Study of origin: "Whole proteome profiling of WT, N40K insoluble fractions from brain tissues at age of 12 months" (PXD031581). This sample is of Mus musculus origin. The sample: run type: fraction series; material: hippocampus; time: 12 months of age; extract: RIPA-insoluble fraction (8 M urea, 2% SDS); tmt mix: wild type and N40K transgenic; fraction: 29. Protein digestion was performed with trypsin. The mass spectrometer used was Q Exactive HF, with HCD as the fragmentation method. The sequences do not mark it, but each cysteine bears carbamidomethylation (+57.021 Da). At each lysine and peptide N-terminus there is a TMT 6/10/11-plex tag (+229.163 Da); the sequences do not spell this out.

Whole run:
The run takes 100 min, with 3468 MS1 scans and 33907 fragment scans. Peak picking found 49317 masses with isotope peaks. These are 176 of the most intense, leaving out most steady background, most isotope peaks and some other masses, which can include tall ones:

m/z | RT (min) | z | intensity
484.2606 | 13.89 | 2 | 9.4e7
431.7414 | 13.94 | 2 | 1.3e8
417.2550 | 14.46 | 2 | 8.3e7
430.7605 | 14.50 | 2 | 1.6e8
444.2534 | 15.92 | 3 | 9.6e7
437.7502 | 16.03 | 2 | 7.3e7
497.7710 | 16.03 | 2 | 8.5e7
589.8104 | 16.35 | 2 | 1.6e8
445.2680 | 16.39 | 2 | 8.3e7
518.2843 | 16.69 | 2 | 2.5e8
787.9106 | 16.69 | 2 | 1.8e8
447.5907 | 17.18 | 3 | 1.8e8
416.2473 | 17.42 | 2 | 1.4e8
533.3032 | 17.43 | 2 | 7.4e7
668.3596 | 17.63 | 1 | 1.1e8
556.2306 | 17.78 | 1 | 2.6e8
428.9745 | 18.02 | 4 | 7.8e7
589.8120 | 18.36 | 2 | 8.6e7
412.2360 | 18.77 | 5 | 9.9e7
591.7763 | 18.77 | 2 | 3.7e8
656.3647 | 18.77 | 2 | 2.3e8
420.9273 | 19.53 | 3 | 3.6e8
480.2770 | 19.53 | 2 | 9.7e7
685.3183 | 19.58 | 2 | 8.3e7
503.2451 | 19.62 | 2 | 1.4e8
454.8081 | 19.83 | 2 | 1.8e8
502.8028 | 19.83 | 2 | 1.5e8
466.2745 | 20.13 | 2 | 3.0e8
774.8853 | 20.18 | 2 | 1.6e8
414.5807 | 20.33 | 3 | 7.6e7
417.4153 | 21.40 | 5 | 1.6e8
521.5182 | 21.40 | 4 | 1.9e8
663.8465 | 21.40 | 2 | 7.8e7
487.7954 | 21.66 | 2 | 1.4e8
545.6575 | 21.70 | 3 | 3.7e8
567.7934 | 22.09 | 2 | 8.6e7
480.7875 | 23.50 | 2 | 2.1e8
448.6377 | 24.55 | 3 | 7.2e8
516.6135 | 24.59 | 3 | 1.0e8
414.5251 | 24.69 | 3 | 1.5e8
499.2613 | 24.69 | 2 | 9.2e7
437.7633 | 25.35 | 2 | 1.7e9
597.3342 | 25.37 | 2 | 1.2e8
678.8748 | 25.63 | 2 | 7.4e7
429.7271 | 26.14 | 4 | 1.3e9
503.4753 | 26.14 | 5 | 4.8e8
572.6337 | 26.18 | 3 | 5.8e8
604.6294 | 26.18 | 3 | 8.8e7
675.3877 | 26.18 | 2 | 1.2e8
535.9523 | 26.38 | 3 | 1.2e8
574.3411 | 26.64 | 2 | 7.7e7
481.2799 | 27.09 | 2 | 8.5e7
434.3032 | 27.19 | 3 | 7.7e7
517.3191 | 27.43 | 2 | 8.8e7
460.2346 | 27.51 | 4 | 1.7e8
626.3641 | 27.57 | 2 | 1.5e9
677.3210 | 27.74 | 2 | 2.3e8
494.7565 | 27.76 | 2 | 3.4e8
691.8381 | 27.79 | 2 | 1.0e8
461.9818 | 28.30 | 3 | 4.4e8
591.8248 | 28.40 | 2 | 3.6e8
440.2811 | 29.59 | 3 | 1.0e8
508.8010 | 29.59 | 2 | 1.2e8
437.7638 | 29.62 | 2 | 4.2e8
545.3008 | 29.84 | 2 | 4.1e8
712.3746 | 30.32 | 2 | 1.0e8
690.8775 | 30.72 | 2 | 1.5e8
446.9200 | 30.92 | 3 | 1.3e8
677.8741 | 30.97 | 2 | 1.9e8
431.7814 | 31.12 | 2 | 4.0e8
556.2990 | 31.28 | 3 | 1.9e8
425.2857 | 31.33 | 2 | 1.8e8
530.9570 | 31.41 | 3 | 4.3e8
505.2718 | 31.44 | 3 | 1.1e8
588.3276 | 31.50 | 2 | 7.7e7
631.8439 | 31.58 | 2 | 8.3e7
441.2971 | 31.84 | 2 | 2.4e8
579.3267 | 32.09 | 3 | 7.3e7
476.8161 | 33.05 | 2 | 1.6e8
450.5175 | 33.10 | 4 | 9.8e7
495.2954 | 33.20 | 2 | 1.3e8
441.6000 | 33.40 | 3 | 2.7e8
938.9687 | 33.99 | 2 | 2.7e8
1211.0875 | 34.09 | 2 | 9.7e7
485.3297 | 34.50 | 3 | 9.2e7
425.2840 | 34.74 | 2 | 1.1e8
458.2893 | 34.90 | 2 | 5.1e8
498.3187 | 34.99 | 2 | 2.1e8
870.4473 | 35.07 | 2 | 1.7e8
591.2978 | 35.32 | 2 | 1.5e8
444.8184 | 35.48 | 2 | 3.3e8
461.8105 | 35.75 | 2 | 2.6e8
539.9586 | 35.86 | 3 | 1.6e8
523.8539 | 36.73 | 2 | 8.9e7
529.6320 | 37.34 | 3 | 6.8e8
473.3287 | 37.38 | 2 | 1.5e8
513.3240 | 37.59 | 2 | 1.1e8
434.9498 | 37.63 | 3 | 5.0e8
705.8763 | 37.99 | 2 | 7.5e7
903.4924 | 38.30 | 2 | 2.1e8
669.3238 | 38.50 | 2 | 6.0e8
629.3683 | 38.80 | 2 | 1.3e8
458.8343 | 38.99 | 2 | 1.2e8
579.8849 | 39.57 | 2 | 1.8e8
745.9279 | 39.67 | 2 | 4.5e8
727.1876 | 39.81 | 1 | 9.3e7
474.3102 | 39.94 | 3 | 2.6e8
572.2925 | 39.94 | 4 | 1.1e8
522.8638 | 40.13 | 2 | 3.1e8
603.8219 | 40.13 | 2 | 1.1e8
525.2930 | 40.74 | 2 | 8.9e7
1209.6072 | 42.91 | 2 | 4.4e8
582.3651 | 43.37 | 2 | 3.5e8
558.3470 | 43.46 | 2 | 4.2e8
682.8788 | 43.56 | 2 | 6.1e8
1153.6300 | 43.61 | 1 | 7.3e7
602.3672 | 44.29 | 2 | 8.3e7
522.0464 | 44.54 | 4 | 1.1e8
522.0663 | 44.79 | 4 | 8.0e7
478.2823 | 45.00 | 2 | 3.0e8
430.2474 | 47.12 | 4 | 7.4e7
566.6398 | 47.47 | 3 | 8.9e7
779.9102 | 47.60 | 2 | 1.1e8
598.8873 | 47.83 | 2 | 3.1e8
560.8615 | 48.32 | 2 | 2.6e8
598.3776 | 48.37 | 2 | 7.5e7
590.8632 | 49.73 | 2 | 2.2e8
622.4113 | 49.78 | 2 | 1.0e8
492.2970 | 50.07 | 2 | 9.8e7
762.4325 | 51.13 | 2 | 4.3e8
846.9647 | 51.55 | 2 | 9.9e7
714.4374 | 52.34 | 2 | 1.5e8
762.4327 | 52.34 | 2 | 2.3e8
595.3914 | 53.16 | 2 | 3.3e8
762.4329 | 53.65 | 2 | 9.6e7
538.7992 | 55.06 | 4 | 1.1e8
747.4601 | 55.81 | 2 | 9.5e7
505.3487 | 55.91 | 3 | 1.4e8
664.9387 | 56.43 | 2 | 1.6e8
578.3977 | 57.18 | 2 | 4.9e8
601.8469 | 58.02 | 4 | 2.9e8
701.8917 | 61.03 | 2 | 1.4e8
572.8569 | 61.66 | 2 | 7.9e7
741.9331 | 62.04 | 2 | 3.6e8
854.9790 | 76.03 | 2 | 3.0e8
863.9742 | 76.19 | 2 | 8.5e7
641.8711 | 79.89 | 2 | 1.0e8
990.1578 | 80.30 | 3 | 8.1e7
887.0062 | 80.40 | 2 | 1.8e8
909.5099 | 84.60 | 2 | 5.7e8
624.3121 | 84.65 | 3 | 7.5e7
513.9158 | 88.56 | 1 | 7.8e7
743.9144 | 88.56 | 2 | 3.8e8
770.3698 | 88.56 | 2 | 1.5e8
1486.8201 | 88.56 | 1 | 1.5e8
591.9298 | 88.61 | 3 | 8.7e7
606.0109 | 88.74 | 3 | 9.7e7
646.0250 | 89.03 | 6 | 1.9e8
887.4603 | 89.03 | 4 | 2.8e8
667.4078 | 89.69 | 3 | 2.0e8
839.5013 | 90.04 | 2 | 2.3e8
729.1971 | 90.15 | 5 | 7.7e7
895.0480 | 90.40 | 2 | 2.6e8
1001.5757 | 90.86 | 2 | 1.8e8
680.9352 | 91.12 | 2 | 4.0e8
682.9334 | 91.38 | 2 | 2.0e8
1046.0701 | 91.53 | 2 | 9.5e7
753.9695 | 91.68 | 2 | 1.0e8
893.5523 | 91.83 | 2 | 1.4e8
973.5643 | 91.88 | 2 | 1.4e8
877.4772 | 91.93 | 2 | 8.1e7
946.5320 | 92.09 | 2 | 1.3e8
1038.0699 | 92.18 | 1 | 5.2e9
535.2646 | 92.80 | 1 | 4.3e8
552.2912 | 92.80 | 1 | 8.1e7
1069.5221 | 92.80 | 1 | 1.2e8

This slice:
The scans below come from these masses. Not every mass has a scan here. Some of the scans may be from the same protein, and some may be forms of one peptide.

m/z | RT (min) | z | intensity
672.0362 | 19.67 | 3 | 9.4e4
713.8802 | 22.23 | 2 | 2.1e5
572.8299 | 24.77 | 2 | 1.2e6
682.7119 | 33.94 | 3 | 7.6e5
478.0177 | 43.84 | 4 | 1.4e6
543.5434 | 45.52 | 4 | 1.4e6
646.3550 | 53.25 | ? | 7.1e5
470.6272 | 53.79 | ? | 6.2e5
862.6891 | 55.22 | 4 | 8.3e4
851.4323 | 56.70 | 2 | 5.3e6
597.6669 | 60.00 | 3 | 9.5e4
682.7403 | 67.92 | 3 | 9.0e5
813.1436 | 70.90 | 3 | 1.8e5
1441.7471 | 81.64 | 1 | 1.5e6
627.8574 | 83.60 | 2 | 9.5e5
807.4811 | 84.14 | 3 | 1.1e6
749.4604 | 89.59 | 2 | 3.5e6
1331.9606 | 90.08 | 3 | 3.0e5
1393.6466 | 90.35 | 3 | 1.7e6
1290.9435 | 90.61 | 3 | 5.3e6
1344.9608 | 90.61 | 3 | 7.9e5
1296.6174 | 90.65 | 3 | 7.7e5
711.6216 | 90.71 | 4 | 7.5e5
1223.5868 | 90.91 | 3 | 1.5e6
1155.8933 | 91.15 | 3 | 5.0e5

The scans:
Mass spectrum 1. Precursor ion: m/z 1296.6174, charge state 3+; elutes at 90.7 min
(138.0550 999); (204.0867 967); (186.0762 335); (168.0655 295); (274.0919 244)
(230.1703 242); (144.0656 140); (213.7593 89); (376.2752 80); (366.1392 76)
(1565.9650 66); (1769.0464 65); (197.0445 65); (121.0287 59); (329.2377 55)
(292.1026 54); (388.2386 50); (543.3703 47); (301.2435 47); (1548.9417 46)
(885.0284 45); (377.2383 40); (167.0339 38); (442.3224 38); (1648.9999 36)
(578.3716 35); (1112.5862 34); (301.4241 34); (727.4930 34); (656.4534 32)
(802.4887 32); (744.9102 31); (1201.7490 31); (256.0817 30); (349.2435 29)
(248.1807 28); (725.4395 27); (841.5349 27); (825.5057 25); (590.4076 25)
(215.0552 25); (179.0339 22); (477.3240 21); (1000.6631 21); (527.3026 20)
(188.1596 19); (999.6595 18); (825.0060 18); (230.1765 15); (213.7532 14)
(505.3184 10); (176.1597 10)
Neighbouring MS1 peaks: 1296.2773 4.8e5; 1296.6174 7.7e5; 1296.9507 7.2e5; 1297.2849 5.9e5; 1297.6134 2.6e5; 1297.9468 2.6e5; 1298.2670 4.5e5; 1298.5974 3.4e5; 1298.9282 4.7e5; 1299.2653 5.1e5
Putative peptide: VLTLANFTTK, glycosylated (about 2321 Da of glycan, composition uncertain), taking the precursor as the M+1 isotope peak
Confidence: 90%
Protein: Thy-1 membrane glycoprotein (Thy1, P01831)
Fragment matches: oxonium HexNAc fragment at 138.0550, oxonium HexNAc fragment at 144.0656, oxonium HexNAc-2H2O at 168.0655, oxonium HexNAc-H2O at 186.0762, oxonium HexNAc at 204.0867, cleaved tag at 230.1703, a1 at 301.2435, b1 at 329.2377, oxonium HexHexNAc at 366.1392, y1 at 376.2752, b2 at 442.3224, y2 at 477.3240, b3 at 543.3703, y3 at 578.3716, b4 at 656.4534, y4 at 725.4395, b5 at 727.4930, b6 at 841.5349, Y1++ at 885.0284, Y0 at 1565.9650, Y1 at 1769.0464

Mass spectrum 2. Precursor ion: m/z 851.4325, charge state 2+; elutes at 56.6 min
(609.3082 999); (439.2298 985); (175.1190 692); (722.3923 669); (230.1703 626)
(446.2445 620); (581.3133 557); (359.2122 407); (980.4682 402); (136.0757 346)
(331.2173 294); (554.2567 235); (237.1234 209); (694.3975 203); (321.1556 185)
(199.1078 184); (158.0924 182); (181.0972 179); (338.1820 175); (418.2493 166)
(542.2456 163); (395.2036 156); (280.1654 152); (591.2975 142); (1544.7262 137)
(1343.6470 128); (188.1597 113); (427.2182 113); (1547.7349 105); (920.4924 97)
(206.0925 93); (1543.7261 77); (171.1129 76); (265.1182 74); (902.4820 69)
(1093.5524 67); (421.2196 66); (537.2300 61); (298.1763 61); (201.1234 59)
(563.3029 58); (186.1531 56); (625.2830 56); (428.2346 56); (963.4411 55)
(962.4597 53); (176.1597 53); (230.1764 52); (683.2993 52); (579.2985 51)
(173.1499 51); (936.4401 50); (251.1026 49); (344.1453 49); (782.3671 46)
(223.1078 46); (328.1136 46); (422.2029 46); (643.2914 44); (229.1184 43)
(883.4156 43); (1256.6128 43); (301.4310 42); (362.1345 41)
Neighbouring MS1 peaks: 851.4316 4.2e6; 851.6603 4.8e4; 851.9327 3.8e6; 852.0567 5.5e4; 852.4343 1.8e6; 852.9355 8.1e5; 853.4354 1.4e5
Putative peptide: ESYIPTVEDTYR
Confidence: 99%
Protein: GTP-binding protein Di-Ras2 (Diras2, Q5PR73)
Fragment matches: Y immonium at 136.0757, y1-NH3 at 158.0924, int. PT-CO at 171.1129, y1 at 175.1190, int. PT-H2O at 181.0972, int. PT at 199.1078, int. TV at 201.1234, int. SY-CO at 223.1078, int. VE at 229.1184, cleaved tag at 230.1703, int. TY-CO at 237.1234, int. SY at 251.1026, int. TY at 265.1182, int. PTV-H2O at 280.1654, int. PTV at 298.1763, y2-NH3 at 321.1556, a1 at 331.2173, y2 at 338.1820, int. VED at 344.1453, b1 at 359.2122, a2 at 418.2493, y3-H2O at 421.2196, y3-NH3 at 422.2029, int. PTVE at 427.2182, b2-H2O at 428.2346, y3 at 439.2298, b2 at 446.2445, y4-NH3 at 537.2300, int. PTVED at 542.2456, y4 at 554.2567, a3 at 581.3133, b3-H2O at 591.2975, b3 at 609.3082, int. PTVEDT at 643.2914, y5 at 683.2993, a4 at 694.3975, b4 at 722.3923, y6 at 782.3671, y7 at 883.4156, b6-H2O at 902.4820, b6 at 920.4924, y8-H2O at 962.4597, y8-NH3 at 963.4411, y8 at 980.4682, y9 at 1093.5524, y10 at 1256.6128, y11 at 1343.6470

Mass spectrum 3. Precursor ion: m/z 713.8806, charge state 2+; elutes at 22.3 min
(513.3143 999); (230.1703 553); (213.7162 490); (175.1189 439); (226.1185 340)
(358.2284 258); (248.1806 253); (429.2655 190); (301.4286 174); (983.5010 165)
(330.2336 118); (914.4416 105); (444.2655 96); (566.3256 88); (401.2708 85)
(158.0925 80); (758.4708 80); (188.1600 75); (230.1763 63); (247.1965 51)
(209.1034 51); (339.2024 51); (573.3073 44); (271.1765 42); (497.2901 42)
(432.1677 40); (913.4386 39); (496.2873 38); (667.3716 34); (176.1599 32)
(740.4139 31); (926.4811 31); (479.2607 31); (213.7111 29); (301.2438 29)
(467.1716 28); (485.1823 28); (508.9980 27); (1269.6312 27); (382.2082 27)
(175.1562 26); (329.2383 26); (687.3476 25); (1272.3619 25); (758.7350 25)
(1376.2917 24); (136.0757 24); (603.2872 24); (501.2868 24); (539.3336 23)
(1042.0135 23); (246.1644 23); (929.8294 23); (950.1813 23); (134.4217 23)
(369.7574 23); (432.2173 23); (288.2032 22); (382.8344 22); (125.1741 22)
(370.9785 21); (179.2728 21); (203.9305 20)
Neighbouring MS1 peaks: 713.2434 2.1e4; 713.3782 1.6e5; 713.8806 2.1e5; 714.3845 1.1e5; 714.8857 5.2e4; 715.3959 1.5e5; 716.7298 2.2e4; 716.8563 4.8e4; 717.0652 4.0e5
Putative peptide: QAHTMDPQLR via the M+1 peak
Confidence: 90%
Protein: Fatty acid synthase (Fasn, P19096)
Fragment matches: y1-NH3 at 158.0925, y1 at 175.1189, int. AH at 209.1034, int. PQ at 226.1185, cleaved tag at 230.1703, y2-NH3 at 271.1765, y2 at 288.2032, a1 at 330.2336, int. PQL at 339.2024, b1 at 358.2284, a2 at 401.2708, b2 at 429.2655, int. HTMD at 485.1823, y4-NH3 at 496.2873, y4 at 513.3143, b3 at 566.3256, b4 at 667.3716, b6 at 913.4386, b6 isotope at 914.4416

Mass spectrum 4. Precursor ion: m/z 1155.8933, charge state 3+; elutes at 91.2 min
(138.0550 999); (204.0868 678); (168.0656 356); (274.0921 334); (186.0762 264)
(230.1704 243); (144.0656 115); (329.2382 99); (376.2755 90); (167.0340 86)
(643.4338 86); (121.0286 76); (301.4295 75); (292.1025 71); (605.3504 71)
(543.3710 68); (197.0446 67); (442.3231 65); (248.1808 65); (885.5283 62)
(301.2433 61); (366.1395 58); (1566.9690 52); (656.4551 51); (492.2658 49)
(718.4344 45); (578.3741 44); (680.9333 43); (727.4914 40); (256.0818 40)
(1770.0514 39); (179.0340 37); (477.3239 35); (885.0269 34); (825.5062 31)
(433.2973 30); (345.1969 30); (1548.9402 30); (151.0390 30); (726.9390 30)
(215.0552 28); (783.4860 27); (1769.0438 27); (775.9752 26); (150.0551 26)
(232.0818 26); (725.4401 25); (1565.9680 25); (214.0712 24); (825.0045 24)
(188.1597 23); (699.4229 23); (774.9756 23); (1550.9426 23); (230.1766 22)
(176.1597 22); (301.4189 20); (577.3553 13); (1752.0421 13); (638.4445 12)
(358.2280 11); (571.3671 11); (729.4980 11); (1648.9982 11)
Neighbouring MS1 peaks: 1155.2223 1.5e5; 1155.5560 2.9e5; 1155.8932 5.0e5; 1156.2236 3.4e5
Putative peptide: VLTLANFTTK with an N-glycan of about 1899 Da, composition not settled, taking the precursor as the M+1 isotope peak
Confidence: 90%
Protein: Thy-1 membrane glycoprotein (Thy1, P01831)
Fragment matches: oxonium HexNAc fragment at 138.0550, oxonium HexNAc fragment at 144.0656, oxonium HexNAc-2H2O at 168.0656, oxonium HexNAc-H2O at 186.0762, oxonium HexNAc at 204.0868, cleaved tag at 230.1704, a1 at 301.2433, b1 at 329.2382, oxonium HexHexNAc at 366.1395, y1 at 376.2755, b2 at 442.3231, y2 at 477.3239, b3 at 543.3710, y3 at 578.3741, b4-H2O at 638.4445, b4 at 656.4551, y4 at 725.4401, b5 at 727.4914, Y0++ at 783.4860, Y1++ at 885.0269, Y1++ isotope at 885.5283, Y0 at 1565.9680, Y1 at 1769.0438, Y1 isotope at 1770.0514

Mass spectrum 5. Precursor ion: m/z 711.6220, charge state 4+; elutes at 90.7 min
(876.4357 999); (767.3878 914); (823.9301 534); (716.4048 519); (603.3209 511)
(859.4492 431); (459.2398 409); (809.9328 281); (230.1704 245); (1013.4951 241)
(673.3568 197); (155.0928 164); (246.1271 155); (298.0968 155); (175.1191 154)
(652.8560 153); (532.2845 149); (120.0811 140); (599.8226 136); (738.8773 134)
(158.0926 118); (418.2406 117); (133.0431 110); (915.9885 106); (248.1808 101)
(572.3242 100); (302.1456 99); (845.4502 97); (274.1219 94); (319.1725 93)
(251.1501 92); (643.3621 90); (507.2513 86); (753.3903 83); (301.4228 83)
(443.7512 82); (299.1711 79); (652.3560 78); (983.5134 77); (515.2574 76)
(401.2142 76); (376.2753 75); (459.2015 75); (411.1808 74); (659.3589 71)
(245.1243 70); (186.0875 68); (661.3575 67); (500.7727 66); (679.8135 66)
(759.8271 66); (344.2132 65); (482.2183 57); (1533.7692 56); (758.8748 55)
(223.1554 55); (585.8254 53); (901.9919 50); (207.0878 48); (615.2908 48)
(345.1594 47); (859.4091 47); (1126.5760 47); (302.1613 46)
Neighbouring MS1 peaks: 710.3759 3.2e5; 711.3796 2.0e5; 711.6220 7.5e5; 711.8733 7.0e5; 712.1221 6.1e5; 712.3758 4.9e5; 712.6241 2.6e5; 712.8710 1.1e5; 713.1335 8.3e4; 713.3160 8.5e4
Putative peptide: NDLASRNPTFMGLALHCIANVGSR
Confidence: 99%
Protein: AP-2 complex subunit alpha-2 (Ap2a2, P17427)
Fragment matches: F immonium at 120.0811, C(cam) immonium at 133.0431, y1-NH3 at 158.0926, y1 at 175.1191, int. AN at 186.0875, int. LH-CO at 223.1554, cleaved tag at 230.1704, y2-NH3 at 245.1243, int. CI-CO at 246.1271, int. LH at 251.1501, int. CI at 274.1219, int. HC at 298.0968, int. IAN at 299.1711, y3-NH3 at 302.1456, y6++ at 302.1613, y3 at 319.1725, b1 at 344.2132, int. CIA at 345.1594, y4-NH3 at 401.2142, int. LHC at 411.1808, y4 at 418.2406, b6++ at 443.7512, int. CIAN at 459.2015, b2 at 459.2398, int. ALHC at 482.2183, b7++ at 500.7727, y9++ at 507.2513, y5-NH3 at 515.2574, y5 at 532.2845, b3 at 572.3242, b9++ at 599.8226, y6 at 603.3209, b4 at 643.3621, b10++ at 673.3568, y7 at 716.4048, b11++ at 738.8773, b12-NH3++ at 758.8748, b12++ at 767.3878, b13++ at 823.9301, y8-NH3 at 859.4091, b14++ at 859.4492, y8 at 876.4357, b15++ at 915.9885, b7-NH3 at 983.5134, y9 at 1013.4951, y10 at 1126.5760, b12 at 1533.7692

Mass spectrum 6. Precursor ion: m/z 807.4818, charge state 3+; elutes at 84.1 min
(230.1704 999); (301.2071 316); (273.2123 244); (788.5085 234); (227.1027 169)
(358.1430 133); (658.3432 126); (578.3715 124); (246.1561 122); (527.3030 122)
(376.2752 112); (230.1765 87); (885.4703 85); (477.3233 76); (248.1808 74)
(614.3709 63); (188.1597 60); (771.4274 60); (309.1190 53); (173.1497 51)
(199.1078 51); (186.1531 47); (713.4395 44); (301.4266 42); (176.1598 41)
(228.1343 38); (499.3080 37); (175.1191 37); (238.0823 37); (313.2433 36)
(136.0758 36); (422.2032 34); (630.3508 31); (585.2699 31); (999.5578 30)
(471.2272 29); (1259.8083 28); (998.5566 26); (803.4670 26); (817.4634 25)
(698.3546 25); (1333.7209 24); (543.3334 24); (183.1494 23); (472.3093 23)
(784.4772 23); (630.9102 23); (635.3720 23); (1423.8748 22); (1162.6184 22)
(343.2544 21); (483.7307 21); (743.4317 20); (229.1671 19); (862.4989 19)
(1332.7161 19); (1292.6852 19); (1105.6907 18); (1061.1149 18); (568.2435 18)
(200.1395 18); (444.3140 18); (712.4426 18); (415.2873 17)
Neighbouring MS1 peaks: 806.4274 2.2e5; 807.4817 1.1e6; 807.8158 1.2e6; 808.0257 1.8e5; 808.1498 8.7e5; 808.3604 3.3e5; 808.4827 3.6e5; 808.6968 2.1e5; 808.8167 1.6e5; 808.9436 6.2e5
Putative peptide: APEMINLYGGKPITTK
Confidence: 99%
Protein: BMP-2-inducible protein kinase (Bmp2k, Q91Z96)
Fragment matches: Y immonium at 136.0758, cleaved tag at 230.1704, a1 at 273.2123, b1 at 301.2071, int. PEM at 358.1430, y1 at 376.2752, int. PEMI at 471.2272, int. GGK at 472.3093, y2 at 477.3233, a3 at 499.3080, b3 at 527.3030, y3 at 578.3715, int. PEMIN at 585.2699, a4 at 630.3508, int. YGGK at 635.3720, b4 at 658.3432, int. PEMINL at 698.3546, a5 at 743.4317, b5 at 771.4274, y5 at 788.5085, b6 at 885.4703, b7 at 998.5566, b7 isotope at 999.5578, y8 at 1259.8083

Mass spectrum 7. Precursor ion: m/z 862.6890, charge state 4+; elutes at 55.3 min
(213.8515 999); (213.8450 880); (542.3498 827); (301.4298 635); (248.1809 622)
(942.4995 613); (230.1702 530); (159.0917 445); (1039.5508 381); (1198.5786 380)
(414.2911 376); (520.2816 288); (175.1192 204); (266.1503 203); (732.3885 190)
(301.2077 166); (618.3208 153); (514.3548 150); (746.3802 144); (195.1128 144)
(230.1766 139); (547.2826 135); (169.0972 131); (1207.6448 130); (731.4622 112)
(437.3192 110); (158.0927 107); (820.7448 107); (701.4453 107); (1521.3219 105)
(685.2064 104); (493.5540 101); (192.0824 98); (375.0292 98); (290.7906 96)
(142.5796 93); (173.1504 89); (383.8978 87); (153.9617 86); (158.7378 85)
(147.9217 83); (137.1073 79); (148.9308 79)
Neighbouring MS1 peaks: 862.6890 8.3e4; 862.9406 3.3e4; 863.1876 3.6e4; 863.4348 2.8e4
Putative peptide: ALQPDEAEDWPGRPQSHPPAPPVQAPSTSR
Confidence: 90%
Protein: Proline-rich transmembrane protein 3 (Prrt3, Q6PE13)
Fragment matches: y1-NH3 at 158.0927, W immonium at 159.0917, int. PA at 169.0972, y1 at 175.1192, int. PP at 195.1128, cleaved tag at 230.1702, int. PPA at 266.1503, b1 at 301.2077, b2 at 414.2911, a3 at 514.3548, y10++ at 520.2816, b3 at 542.3498, y5 at 547.2826, y6 at 618.3208, y7 at 746.3802, y9 at 942.4995, y10 at 1039.5508, b9 at 1198.5786, y12 at 1207.6448

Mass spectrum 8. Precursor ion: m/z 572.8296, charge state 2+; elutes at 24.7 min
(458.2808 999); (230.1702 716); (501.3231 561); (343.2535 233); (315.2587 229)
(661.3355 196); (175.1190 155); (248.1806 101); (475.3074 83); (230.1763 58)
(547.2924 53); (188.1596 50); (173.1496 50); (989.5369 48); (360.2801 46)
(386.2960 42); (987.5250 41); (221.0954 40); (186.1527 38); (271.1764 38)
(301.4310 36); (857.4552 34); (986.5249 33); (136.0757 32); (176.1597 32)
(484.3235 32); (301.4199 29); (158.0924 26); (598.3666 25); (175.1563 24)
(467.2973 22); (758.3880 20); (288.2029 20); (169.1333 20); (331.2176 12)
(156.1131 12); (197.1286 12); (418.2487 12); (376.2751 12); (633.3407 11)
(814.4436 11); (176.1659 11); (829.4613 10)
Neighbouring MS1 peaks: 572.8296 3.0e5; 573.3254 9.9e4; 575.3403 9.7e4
Putative peptide: TSENPVIR
Confidence: 99%
Protein: BMP-2-inducible protein kinase (Bmp2k, Q91Z96)
Fragment matches: y1-NH3 at 158.0924, y1 at 175.1190, cleaved tag at 230.1702, y2-NH3 at 271.1764, y2 at 288.2029, b1 at 331.2176, b2 at 418.2487, y4-NH3 at 467.2973, y4 at 484.3235, b3 at 547.2924, y5 at 598.3666, a4 at 633.3407, b4 at 661.3355, b5 at 758.3880, y7 at 814.4436, a6 at 829.4613, b6 at 857.4552

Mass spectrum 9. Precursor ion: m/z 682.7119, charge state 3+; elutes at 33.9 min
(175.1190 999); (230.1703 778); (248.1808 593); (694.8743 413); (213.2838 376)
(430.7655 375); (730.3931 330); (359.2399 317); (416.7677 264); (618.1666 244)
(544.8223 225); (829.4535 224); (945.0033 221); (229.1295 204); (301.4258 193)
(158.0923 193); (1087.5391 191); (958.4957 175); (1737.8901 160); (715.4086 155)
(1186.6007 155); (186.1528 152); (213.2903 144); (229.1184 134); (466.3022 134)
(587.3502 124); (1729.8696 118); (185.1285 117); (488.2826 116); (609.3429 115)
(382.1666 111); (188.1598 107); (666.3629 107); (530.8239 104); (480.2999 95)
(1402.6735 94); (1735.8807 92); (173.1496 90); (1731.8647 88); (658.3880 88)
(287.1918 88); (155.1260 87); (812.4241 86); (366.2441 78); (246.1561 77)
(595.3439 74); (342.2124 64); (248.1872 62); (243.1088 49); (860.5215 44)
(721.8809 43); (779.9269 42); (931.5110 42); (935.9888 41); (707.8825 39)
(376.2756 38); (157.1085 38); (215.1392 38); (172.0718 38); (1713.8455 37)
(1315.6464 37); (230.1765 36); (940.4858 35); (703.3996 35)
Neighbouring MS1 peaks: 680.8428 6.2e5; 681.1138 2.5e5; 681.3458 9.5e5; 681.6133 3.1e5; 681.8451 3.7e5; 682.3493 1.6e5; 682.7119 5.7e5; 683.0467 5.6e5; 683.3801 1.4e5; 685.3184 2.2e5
Putative peptide: GKSEVEENGAVEIAR
Confidence: 99%
Protein: cAMP-dependent protein kinase type II-beta regulatory subunit (Prkar2b, P31324)
Fragment matches: y1-H2O at 157.1085, y1-NH3 at 158.0923, int. NG at 172.0718, y1 at 175.1190, int. IA at 185.1285, int. EV at 229.1184, y2-NH3 at 229.1295, cleaved tag at 230.1703, int. NGA at 243.1088, y2 at 246.1561, b1 at 287.1918, y3-NH3 at 342.2124, y3 at 359.2399, b3++ at 366.2441, b4++ at 430.7655, b5++ at 480.2999, y4 at 488.2826, b6++ at 544.8223, y5 at 587.3502, b7++ at 609.3429, y6 at 658.3880, b8++ at 666.3629, b9++ at 694.8743, y7 at 715.4086, b10-NH3++ at 721.8809, b10++ at 730.3931, b11++ at 779.9269, y8-NH3 at 812.4241, y8 at 829.4535, b4 at 860.5215, y9-H2O at 940.4858, y9 at 958.4957, y10 at 1087.5391, y11 at 1186.6007, y12 at 1315.6464, y13 at 1402.6735

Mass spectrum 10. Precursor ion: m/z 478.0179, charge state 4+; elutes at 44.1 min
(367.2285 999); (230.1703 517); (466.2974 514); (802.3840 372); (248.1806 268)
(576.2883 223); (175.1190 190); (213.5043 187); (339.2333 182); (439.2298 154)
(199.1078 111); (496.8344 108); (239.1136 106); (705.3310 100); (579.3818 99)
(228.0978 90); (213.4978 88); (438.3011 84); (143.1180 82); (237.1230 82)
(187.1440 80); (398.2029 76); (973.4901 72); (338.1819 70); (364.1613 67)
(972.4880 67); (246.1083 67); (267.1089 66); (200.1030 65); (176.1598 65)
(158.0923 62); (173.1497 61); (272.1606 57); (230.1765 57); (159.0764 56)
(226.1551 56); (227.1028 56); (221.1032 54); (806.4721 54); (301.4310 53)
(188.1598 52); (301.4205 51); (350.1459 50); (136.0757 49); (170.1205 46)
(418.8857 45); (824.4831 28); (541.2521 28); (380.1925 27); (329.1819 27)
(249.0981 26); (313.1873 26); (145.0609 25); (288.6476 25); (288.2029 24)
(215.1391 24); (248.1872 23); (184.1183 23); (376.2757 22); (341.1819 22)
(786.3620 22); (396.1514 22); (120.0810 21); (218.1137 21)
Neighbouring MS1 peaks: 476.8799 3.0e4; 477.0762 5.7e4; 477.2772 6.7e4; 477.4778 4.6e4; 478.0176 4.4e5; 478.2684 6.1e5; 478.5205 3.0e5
Putative peptide: HVLSGTLGIPEHTYR
Confidence: 99%
Protein: Thy-1 membrane glycoprotein (Thy1, P01831)
Fragment matches: Y immonium at 136.0757, int. SG at 145.0609, y1-NH3 at 158.0923, int. GT at 159.0764, y1 at 175.1190, b1++ at 184.1183, int. TL-CO at 187.1440, int. PE-CO at 199.1078, int. TL at 215.1391, int. HT-H2O at 221.1032, int. PE at 227.1028, int. SGT-H2O at 228.0978, cleaved tag at 230.1703, int. HT at 239.1136, int. SGT at 246.1083, int. EH-H2O at 249.0981, int. EH at 267.1089, int. GTL at 272.1606, y4++ at 288.6476, int. GTLG at 329.1819, y2 at 338.1819, a1 at 339.2333, int. PEH at 364.1613, b1 at 367.2285, a2 at 438.3011, y3 at 439.2298, b2 at 466.2974, y4 at 576.2883, b3 at 579.3818, y5 at 705.3310, y6 at 802.3840, b6-H2O at 806.4721, b6 at 824.4831, y8 at 972.4880, y8 isotope at 973.4901

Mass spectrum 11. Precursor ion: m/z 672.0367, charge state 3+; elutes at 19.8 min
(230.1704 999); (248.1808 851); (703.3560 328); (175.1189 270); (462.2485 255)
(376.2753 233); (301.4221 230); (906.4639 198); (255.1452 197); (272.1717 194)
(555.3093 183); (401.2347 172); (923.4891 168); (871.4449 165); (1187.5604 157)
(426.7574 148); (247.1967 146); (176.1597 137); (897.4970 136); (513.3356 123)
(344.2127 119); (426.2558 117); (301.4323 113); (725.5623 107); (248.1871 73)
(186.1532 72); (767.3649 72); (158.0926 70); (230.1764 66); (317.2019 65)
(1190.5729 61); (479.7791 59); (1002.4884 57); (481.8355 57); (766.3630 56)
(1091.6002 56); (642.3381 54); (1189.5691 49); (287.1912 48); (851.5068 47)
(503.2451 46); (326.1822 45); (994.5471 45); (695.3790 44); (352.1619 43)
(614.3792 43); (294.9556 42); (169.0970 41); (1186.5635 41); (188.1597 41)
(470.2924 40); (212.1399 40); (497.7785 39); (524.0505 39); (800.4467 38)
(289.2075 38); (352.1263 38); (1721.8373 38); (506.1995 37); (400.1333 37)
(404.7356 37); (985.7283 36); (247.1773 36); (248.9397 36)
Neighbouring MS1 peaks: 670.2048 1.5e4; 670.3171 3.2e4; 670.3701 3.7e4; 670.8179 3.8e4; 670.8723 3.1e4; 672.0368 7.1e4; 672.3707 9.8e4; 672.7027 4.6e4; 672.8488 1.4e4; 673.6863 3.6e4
Putative peptide: GGGPGPRDPPPGETHK
Confidence: 99%
Protein: Ras-related protein R-Ras (Rras, P10833)
Fragment matches: cleaved tag at 230.1704, b1 at 287.1912, b2 at 344.2127, y1 at 376.2753, b3 at 401.2347, b7++ at 404.7356, b8++ at 462.2485, y7++ at 497.7785, y2 at 513.3356, b5 at 555.3093, y3 at 614.3792, y5 at 800.4467, y6 at 897.4970, b8-NH3 at 906.4639, b8 at 923.4891, y7 at 994.5471, y8 at 1091.6002
Probable co-eluting peptide: SANSNPAMAPR (2+), giving y1 at 175.1189, y2 at 272.1717, y6 at 642.3381, b5 at 703.3560, b7 at 871.4449, b8 at 1002.4884

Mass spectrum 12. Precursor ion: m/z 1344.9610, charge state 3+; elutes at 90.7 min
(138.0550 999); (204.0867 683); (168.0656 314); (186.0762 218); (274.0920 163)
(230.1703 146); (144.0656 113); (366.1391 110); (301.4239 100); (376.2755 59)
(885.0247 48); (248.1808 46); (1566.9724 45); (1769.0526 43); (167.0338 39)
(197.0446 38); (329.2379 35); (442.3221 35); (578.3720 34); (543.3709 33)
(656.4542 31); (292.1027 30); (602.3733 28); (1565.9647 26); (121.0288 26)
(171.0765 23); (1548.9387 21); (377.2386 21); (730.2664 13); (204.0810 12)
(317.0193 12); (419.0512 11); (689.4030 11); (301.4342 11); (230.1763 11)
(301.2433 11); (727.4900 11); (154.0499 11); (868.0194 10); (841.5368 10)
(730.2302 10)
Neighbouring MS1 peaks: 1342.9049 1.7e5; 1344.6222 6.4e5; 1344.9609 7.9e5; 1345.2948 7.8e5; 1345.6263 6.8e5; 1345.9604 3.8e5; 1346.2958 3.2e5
Putative peptide: VLTLANFTTK with an N-glycan of about 2467 Da, composition not settled
Confidence: 90%
Protein: Thy-1 membrane glycoprotein (Thy1, P01831)
Fragment matches: oxonium HexNAc fragment at 138.0550, oxonium HexNAc fragment at 144.0656, oxonium HexNAc-2H2O at 168.0656, oxonium HexNAc-H2O at 186.0762, oxonium HexNAc at 204.0867, cleaved tag at 230.1703, a1 at 301.2433, b1 at 329.2379, oxonium HexHexNAc at 366.1391, y1 at 376.2755, b2 at 442.3221, b3 at 543.3709, y3 at 578.3720, b4 at 656.4542, b5 at 727.4900, b6 at 841.5368, Y1++ at 885.0247, Y0 at 1565.9647, Y0 isotope at 1566.9724, Y1 at 1769.0526

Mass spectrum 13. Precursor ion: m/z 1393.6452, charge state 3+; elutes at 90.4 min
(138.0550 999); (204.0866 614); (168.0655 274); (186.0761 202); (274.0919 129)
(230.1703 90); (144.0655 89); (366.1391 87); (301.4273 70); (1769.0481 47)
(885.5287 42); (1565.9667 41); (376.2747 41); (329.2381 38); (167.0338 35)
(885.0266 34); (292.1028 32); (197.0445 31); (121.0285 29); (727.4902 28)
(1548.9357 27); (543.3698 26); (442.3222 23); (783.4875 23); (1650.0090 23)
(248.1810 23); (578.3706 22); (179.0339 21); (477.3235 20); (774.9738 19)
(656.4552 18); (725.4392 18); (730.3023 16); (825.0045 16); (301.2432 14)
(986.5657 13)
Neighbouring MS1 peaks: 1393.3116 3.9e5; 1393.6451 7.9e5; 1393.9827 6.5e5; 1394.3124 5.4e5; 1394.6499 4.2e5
Putative peptide: VLTLAN[+2610.9312]FTTK via the M+2 peak
Confidence: 90%
Protein: Thy-1 membrane glycoprotein (Thy1, P01831)
Fragment matches: oxonium HexNAc fragment at 138.0550, oxonium HexNAc fragment at 144.0655, oxonium HexNAc-2H2O at 168.0655, oxonium HexNAc-H2O at 186.0761, oxonium HexNAc at 204.0866, cleaved tag at 230.1703, oxonium NeuAc-H2O at 274.0919, oxonium NeuAc at 292.1028, a1 at 301.2432, b1 at 329.2381, oxonium HexHexNAc at 366.1391, y1 at 376.2747, b2 at 442.3222, y2 at 477.3235, b3 at 543.3698, y3 at 578.3706, b4 at 656.4552, y4 at 725.4392, b5 at 727.4902, Y0++ at 783.4875, Y1++ at 885.0266, Y1++ isotope at 885.5287, Y2++ at 986.5657, Y0 at 1565.9667, Y1 at 1769.0481

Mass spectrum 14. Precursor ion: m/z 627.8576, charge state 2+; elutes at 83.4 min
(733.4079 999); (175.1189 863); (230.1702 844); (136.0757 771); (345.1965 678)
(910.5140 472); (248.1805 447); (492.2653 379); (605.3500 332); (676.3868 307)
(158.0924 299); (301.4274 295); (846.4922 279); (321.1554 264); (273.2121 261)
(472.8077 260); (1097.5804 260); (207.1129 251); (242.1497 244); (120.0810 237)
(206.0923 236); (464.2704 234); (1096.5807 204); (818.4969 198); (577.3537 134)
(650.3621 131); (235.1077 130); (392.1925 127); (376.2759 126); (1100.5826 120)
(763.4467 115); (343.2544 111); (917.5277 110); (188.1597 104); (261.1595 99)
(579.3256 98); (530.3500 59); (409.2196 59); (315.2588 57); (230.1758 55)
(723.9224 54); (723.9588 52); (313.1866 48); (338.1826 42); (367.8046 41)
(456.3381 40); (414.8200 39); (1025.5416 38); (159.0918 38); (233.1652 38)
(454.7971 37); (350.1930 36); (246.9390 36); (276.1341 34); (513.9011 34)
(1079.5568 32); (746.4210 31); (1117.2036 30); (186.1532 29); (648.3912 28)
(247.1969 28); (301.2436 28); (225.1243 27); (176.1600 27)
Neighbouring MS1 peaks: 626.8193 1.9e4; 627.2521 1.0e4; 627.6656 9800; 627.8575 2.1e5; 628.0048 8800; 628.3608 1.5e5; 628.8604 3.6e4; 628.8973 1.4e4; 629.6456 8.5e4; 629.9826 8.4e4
Putative peptide: DFLAGLAYR
Confidence: 99%
Protein: Tryptophan 5-hydroxylase 2 (Tph2, Q8CGV2)
Fragment matches: F immonium at 120.0810, Y immonium at 136.0757, y1-NH3 at 158.0924, y1 at 175.1189, int. AY-CO at 207.1129, cleaved tag at 230.1702, int. FL-CO at 233.1652, int. AY at 235.1077, int. LAG at 242.1497, int. FL at 261.1595, int. AGLA at 313.1866, y2-NH3 at 321.1554, y2 at 338.1826, b1 at 345.1965, y3-NH3 at 392.1925, y3 at 409.2196, a2 at 464.2704, b2 at 492.2653, a3 at 577.3537, y5 at 579.3256, b3 at 605.3500, a4 at 648.3912, y6 at 650.3621, b4 at 676.3868, b5 at 733.4079, y7-NH3 at 746.4210, y7 at 763.4467, a6 at 818.4969, b6 at 846.4922, y8 at 910.5140, b7 at 917.5277

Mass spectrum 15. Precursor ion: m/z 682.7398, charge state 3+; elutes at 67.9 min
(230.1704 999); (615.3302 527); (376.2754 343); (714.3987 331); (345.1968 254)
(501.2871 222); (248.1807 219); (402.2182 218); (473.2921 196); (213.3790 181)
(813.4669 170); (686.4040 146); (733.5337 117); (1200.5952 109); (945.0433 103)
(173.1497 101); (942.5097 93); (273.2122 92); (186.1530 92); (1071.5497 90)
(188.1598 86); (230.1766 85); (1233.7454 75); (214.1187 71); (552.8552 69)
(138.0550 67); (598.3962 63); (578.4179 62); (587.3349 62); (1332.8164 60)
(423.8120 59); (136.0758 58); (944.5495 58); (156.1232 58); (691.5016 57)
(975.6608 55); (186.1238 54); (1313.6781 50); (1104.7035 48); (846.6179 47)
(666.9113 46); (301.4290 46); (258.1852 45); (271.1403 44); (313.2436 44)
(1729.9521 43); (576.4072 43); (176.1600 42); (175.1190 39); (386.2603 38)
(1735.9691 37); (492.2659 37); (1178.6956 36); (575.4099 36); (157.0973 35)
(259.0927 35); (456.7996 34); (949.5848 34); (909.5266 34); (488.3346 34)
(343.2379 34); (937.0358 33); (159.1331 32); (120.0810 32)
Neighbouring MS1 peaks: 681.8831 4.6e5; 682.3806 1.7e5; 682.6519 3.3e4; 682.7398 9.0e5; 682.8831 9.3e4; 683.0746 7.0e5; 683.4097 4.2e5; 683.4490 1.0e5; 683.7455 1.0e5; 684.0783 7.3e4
Putative peptide: DGVNVVEEEIKK
Confidence: 99%
Protein: BMP-2-inducible protein kinase (Bmp2k, Q91Z96)
Fragment matches: int. GV at 157.0973, int. VN-CO at 186.1238, int. VN at 214.1187, cleaved tag at 230.1704, int. EE at 259.0927, int. GVN at 271.1403, b1 at 345.1968, y1 at 376.2754, b2 at 402.2182, y3++ at 423.8120, a3 at 473.2921, y4++ at 488.3346, b3 at 501.2871, y5++ at 552.8552, a4 at 587.3349, b4 at 615.3302, y7++ at 666.9113, a5 at 686.4040, b5 at 714.3987, y2 at 733.5337, b6 at 813.4669, y3 at 846.6179, b7 at 942.5097, y4 at 975.6608, b8 at 1071.5497, y5 at 1104.7035, b9 at 1200.5952, y6 at 1233.7454, b10 at 1313.6781, y7 at 1332.8164

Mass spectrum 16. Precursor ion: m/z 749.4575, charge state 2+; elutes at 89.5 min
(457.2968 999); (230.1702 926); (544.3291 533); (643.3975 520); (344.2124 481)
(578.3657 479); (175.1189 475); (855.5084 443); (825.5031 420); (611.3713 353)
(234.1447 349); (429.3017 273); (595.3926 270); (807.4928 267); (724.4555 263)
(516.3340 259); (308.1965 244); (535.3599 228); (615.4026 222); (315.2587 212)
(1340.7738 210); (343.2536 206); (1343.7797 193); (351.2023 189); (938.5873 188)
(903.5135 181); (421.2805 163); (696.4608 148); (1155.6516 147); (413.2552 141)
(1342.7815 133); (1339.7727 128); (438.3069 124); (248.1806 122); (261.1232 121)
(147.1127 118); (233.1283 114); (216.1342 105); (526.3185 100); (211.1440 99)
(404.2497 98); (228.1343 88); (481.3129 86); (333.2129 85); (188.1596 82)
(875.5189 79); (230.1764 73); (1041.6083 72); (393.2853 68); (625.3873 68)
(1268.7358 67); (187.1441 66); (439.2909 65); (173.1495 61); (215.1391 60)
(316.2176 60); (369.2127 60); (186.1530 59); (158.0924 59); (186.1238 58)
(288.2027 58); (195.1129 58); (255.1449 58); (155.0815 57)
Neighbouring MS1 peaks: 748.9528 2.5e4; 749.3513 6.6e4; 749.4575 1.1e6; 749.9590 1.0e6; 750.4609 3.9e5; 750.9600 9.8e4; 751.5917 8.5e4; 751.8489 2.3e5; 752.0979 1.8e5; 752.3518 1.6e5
Putative peptide: LNSVPYPPLLR
Confidence: 99%
Protein: Small ribosomal subunit protein mS34 (Mrps34, Q9JIK9)
Fragment matches: y1-NH3 at 158.0924, y1 at 175.1189, int. PP at 195.1129, int. PL at 211.1440, cleaved tag at 230.1702, int. PY-CO at 233.1283, int. PY at 261.1232, y2 at 288.2027, int. PPL at 308.1965, a1 at 315.2587, b1 at 343.2536, int. PPLL at 421.2805, a2 at 429.3017, b2-H2O at 439.2909, b2 at 457.2968, y4-NH3 at 481.3129, a3 at 516.3340, b3-H2O at 526.3185, b3 at 544.3291, y5-NH3 at 578.3657, y5 at 595.3926, a4 at 615.4026, b4-H2O at 625.3873, b4 at 643.3975, y7 at 855.5084, a6 at 875.5189, b6 at 903.5135, y9 at 1041.6083, y10 at 1155.6516

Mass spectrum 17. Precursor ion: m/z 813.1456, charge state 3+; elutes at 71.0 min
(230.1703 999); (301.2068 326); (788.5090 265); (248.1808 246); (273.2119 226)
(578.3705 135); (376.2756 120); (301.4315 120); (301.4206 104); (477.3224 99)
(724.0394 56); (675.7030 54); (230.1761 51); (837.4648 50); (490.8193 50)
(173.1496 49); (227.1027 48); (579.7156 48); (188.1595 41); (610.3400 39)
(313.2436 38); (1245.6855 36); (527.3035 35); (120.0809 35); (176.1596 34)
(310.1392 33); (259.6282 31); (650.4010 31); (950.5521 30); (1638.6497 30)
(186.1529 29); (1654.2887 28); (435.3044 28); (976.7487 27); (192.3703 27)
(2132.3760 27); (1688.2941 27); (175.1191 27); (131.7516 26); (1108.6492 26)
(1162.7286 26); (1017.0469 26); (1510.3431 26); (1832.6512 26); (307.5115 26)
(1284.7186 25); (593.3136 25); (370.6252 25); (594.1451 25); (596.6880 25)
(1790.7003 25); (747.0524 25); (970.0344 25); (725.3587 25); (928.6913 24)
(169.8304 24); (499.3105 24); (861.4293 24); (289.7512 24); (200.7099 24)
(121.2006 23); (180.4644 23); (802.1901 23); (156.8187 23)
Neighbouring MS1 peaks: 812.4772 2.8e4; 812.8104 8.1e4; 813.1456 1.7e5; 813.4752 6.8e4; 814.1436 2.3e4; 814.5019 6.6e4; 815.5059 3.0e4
Putative peptide: APEM[+15.9949]INLYGGKPITTK via the M+1 peak
Confidence: 80%
Protein: BMP-2-inducible protein kinase (Bmp2k, Q91Z96), if the peptide is right
Fragment matches: cleaved tag at 230.1703, a1 at 273.2119, b1 at 301.2068, y1 at 376.2756, y2 at 477.3224, a3 at 499.3105, b3 at 527.3035, y3 at 578.3705, b4-CH4SO at 610.3400, y5 at 788.5090, b6-CH4SO at 837.4648, b7-CH4SO at 950.5521

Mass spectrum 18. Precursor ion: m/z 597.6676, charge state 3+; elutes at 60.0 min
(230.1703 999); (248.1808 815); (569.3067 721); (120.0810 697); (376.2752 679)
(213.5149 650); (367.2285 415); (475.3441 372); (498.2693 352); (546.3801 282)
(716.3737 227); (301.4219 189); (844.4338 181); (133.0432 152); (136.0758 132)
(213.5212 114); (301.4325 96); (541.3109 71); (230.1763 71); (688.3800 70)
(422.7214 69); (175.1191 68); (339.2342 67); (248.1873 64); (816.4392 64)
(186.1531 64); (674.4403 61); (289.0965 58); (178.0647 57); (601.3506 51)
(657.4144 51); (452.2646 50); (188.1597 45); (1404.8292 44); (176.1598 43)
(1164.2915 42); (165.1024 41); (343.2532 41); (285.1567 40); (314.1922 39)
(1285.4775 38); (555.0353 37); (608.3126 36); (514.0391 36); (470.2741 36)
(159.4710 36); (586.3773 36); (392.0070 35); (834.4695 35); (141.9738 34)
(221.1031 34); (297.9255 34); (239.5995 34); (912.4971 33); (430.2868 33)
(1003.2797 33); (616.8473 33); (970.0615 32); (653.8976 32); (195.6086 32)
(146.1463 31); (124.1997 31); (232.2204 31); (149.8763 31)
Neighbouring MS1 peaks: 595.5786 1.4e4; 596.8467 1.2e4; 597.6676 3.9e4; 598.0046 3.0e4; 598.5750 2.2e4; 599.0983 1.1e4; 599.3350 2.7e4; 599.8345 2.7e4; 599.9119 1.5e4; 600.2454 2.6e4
Putative peptide: HMAFQLCQAVK
Confidence: 99%
Protein: Dual specificity protein kinase CLK2 (Clk2, O35491)
Fragment matches: F immonium at 120.0810, C(cam) immonium at 133.0432, cleaved tag at 230.1703, b3++ at 285.1567, int. CQ at 289.0965, a1 at 339.2342, b1 at 367.2285, y1 at 376.2752, b5++ at 422.7214, a2 at 470.2741, y2 at 475.3441, b2 at 498.2693, a3 at 541.3109, y3 at 546.3801, b3 at 569.3067, y4-NH3 at 657.4144, y4 at 674.4403, a4 at 688.3800, b4 at 716.3737, a5 at 816.4392, y5 at 834.4695, b5 at 844.4338

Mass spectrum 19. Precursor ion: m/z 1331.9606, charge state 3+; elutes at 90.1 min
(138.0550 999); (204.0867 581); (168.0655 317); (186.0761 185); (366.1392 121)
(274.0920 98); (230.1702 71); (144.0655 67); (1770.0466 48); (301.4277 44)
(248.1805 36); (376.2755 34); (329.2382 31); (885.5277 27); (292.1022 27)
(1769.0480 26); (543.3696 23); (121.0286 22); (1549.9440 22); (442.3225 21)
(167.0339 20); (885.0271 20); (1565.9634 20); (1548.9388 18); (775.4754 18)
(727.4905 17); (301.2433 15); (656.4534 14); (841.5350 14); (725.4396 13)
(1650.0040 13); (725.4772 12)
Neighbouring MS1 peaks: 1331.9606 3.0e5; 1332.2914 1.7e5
Putative peptide: VLTLANFTTK carrying about 2426 Da of N-glycan of unsettled composition, taking the precursor as the M+2 isotope peak
Confidence: 90%
Protein: Thy-1 membrane glycoprotein (Thy1, P01831)
Fragment matches: oxonium HexNAc fragment at 138.0550, oxonium HexNAc fragment at 144.0655, oxonium HexNAc-2H2O at 168.0655, oxonium HexNAc-H2O at 186.0761, oxonium HexNAc at 204.0867, cleaved tag at 230.1702, a1 at 301.2433, b1 at 329.2382, oxonium HexHexNAc at 366.1392, y1 at 376.2755, b2 at 442.3225, b3 at 543.3696, b4 at 656.4534, y4 at 725.4396, b5 at 727.4905, b6 at 841.5350, Y1++ at 885.0271, Y1++ isotope at 885.5277, Y0 at 1565.9634, Y1 at 1769.0480, Y1 isotope at 1770.0466

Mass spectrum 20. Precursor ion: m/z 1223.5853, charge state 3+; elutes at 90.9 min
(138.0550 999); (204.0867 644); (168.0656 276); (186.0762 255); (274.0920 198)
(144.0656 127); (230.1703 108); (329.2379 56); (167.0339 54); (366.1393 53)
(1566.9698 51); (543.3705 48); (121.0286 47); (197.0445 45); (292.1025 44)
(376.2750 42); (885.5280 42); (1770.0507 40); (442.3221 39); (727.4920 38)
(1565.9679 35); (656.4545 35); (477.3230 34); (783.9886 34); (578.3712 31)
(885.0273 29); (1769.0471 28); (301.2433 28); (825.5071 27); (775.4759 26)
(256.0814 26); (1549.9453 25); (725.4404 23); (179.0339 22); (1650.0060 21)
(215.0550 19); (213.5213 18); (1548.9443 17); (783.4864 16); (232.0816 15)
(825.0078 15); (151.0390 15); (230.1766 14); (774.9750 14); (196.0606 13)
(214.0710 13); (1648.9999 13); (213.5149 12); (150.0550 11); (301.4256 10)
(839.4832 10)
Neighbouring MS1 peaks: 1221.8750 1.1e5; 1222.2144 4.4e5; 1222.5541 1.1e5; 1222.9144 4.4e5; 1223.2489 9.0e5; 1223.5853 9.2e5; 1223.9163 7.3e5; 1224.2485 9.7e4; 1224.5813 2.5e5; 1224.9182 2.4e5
Putative peptide: VLTLANFTTK carrying about 2102 Da of N-glycan of unsettled composition, taking the precursor as the M+1 isotope peak
Confidence: 90%
Protein: Thy-1 membrane glycoprotein (Thy1, P01831)
Fragment matches: oxonium HexNAc fragment at 138.0550, oxonium HexNAc fragment at 144.0656, oxonium HexNAc-2H2O at 168.0656, oxonium HexNAc-H2O at 186.0762, oxonium HexNAc at 204.0867, cleaved tag at 230.1703, a1 at 301.2433, b1 at 329.2379, oxonium HexHexNAc at 366.1393, y1 at 376.2750, b2 at 442.3221, y2 at 477.3230, b3 at 543.3705, y3 at 578.3712, b4 at 656.4545, y4 at 725.4404, b5 at 727.4920, Y0++ at 783.4864, y5 at 839.4832, Y1++ at 885.0273, Y1++ isotope at 885.5280, Y0 at 1565.9679, Y0 isotope at 1566.9698, Y1 at 1769.0471, Y1 isotope at 1770.0507

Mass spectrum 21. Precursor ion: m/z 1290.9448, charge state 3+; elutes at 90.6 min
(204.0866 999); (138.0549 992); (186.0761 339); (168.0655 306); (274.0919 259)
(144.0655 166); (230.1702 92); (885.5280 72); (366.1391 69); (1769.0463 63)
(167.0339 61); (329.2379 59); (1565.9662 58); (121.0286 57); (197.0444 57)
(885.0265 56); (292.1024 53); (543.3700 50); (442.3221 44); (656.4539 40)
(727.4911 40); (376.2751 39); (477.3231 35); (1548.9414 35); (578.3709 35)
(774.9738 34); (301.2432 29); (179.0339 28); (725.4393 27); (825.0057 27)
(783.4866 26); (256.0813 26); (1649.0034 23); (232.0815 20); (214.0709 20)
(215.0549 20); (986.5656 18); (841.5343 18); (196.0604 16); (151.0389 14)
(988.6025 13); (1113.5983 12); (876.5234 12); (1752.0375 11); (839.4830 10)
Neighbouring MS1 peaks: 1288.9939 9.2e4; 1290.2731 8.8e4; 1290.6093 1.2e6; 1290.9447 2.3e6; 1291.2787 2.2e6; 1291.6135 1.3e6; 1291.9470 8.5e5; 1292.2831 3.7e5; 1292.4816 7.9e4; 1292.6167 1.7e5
Putative peptide: VLTLANFTTK with an N-glycan of about 2305 Da, composition not settled
Confidence: 90%
Protein: Thy-1 membrane glycoprotein (Thy1, P01831)
Fragment matches: oxonium HexNAc fragment at 138.0549, oxonium HexNAc fragment at 144.0655, oxonium HexNAc-2H2O at 168.0655, oxonium HexNAc-H2O at 186.0761, oxonium HexNAc at 204.0866, cleaved tag at 230.1702, a1 at 301.2432, b1 at 329.2379, oxonium HexHexNAc at 366.1391, y1 at 376.2751, b2 at 442.3221, y2 at 477.3231, b3 at 543.3700, y3 at 578.3709, b4 at 656.4539, y4 at 725.4393, b5 at 727.4911, Y0++ at 783.4866, y5 at 839.4830, b6 at 841.5343, Y1++ at 885.0265, Y1++ isotope at 885.5280, Y2++ at 986.5656, b7 at 988.6025, Y0 at 1565.9662, Y1 at 1769.0463

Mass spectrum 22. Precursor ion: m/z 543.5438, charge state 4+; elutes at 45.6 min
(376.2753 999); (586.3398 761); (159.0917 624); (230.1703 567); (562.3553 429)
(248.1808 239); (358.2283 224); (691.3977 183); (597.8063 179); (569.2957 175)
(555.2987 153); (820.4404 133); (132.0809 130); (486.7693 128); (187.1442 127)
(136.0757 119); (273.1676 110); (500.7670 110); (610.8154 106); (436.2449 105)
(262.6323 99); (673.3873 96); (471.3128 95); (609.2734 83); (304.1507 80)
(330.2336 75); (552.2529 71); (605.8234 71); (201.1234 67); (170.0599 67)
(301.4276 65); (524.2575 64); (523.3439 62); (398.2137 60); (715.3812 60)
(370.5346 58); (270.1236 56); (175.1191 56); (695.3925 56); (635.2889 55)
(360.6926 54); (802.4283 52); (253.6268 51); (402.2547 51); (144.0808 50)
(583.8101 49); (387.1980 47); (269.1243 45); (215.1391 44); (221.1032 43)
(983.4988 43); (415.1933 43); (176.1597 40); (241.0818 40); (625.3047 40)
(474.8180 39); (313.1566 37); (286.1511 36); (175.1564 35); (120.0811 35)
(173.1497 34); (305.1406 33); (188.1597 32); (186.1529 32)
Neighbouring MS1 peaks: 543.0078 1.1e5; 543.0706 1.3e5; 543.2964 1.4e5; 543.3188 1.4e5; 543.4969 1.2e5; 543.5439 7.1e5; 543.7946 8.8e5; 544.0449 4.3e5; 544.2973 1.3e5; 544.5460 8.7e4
Putative peptide: QLDEREHTIEEWK
Confidence: 99%
Protein: Mitogen-activated protein kinase 8 (Mapk8, Q91Y86) (or a close relative)
Fragment matches: W immonium at 159.0917, int. TI-CO at 187.1442, int. TI at 215.1391, cleaved tag at 230.1703, y2-NH3++ at 273.1676, int. ER at 286.1511, a1 at 330.2336, b1 at 358.2283, y1 at 376.2753, int. ERE at 415.1933, b5++ at 436.2449, b2 at 471.3128, b6++ at 500.7670, int. REHT at 524.2575, int. EREH at 552.2529, y2 at 562.3553, b7++ at 569.2957, b3 at 586.3398, b8-H2O++ at 610.8154, y3-H2O at 673.3873, y3 at 691.3977, b4 at 715.3812, y4-H2O at 802.4283, y4 at 820.4404, b6-NH3 at 983.4988

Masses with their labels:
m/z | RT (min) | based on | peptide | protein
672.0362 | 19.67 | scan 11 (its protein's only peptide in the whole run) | GGGPGPRDPPPGETHK | Rras (rests on one peptide)
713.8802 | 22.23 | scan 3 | QAHTMDPQLR via the M+1 peak | Fasn
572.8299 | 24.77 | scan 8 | TSENPVIR | Bmp2k
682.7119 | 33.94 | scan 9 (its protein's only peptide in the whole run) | GKSEVEENGAVEIAR | Prkar2b (rests on one peptide)
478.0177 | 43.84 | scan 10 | HVLSGTLGIPEHTYR | Thy1
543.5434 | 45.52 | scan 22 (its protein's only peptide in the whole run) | QLDEREHTIEEWK | Mapk8 (or a close relative) (rests on one peptide)
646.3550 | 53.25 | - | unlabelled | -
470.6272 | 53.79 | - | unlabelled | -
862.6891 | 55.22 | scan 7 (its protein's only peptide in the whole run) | ALQPDEAEDWPGRPQSHPPAPPVQAPSTSR | Prrt3 (rests on one peptide)
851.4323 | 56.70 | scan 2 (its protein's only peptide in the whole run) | ESYIPTVEDTYR | Diras2 (rests on one peptide)
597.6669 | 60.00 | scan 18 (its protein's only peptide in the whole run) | HMAFQLCQAVK | Clk2 (rests on one peptide)
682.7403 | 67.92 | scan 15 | DGVNVVEEEIKK | Bmp2k
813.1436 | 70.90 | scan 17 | APEM[+15.9949]INLYGGKPITTK via the M+1 peak (uncertain) | Bmp2k, if the peptide is right
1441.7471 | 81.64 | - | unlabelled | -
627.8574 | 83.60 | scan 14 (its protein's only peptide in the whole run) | DFLAGLAYR | Tph2 (rests on one peptide)
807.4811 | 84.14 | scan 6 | APEMINLYGGKPITTK | Bmp2k
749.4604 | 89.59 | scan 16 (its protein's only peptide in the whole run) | LNSVPYPPLLR | Mrps34 (rests on one peptide)
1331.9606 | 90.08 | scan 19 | VLTLANFTTK, glycosylated (about 2426 Da of glycan, composition uncertain), taking the precursor as the M+2 isotope peak | Thy1
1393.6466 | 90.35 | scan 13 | VLTLAN[+2610.9312]FTTK via the M+2 peak | Thy1
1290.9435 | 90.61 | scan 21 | VLTLANFTTK carrying about 2305 Da of N-glycan of unsettled composition | Thy1
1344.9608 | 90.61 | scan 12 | VLTLANFTTK with an N-glycan of about 2467 Da, composition not settled | Thy1
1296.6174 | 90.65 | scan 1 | VLTLANFTTK, glycosylated (about 2321 Da of glycan, composition uncertain), taking the precursor as the M+1 isotope peak | Thy1
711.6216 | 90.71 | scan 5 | NDLASRNPTFMGLALHCIANVGSR | Ap2a2
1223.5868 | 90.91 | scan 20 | VLTLANFTTK plus an N-glycan near 2102 Da; its composition is open, taking the precursor as the M+1 isotope peak | Thy1
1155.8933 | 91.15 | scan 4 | VLTLANFTTK, glycosylated (about 1899 Da of glycan, composition uncertain), taking the precursor as the M+1 isotope peak | Thy1

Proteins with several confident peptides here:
- Scans 1, 4, 10, 12, 13, 19, 20 and 21: 2 peptides of Thy-1 membrane glycoprotein (Thy1, P01831). These scans cover residues 62-76 and 89-98 of its 162 residues.
- Scans 6, 8 and 15: 3 peptides of BMP-2-inducible protein kinase (Bmp2k, Q91Z96). These scans cover residues 209-220, 228-243 and 714-721 of its 1138 residues. Scan 17 may belong here too.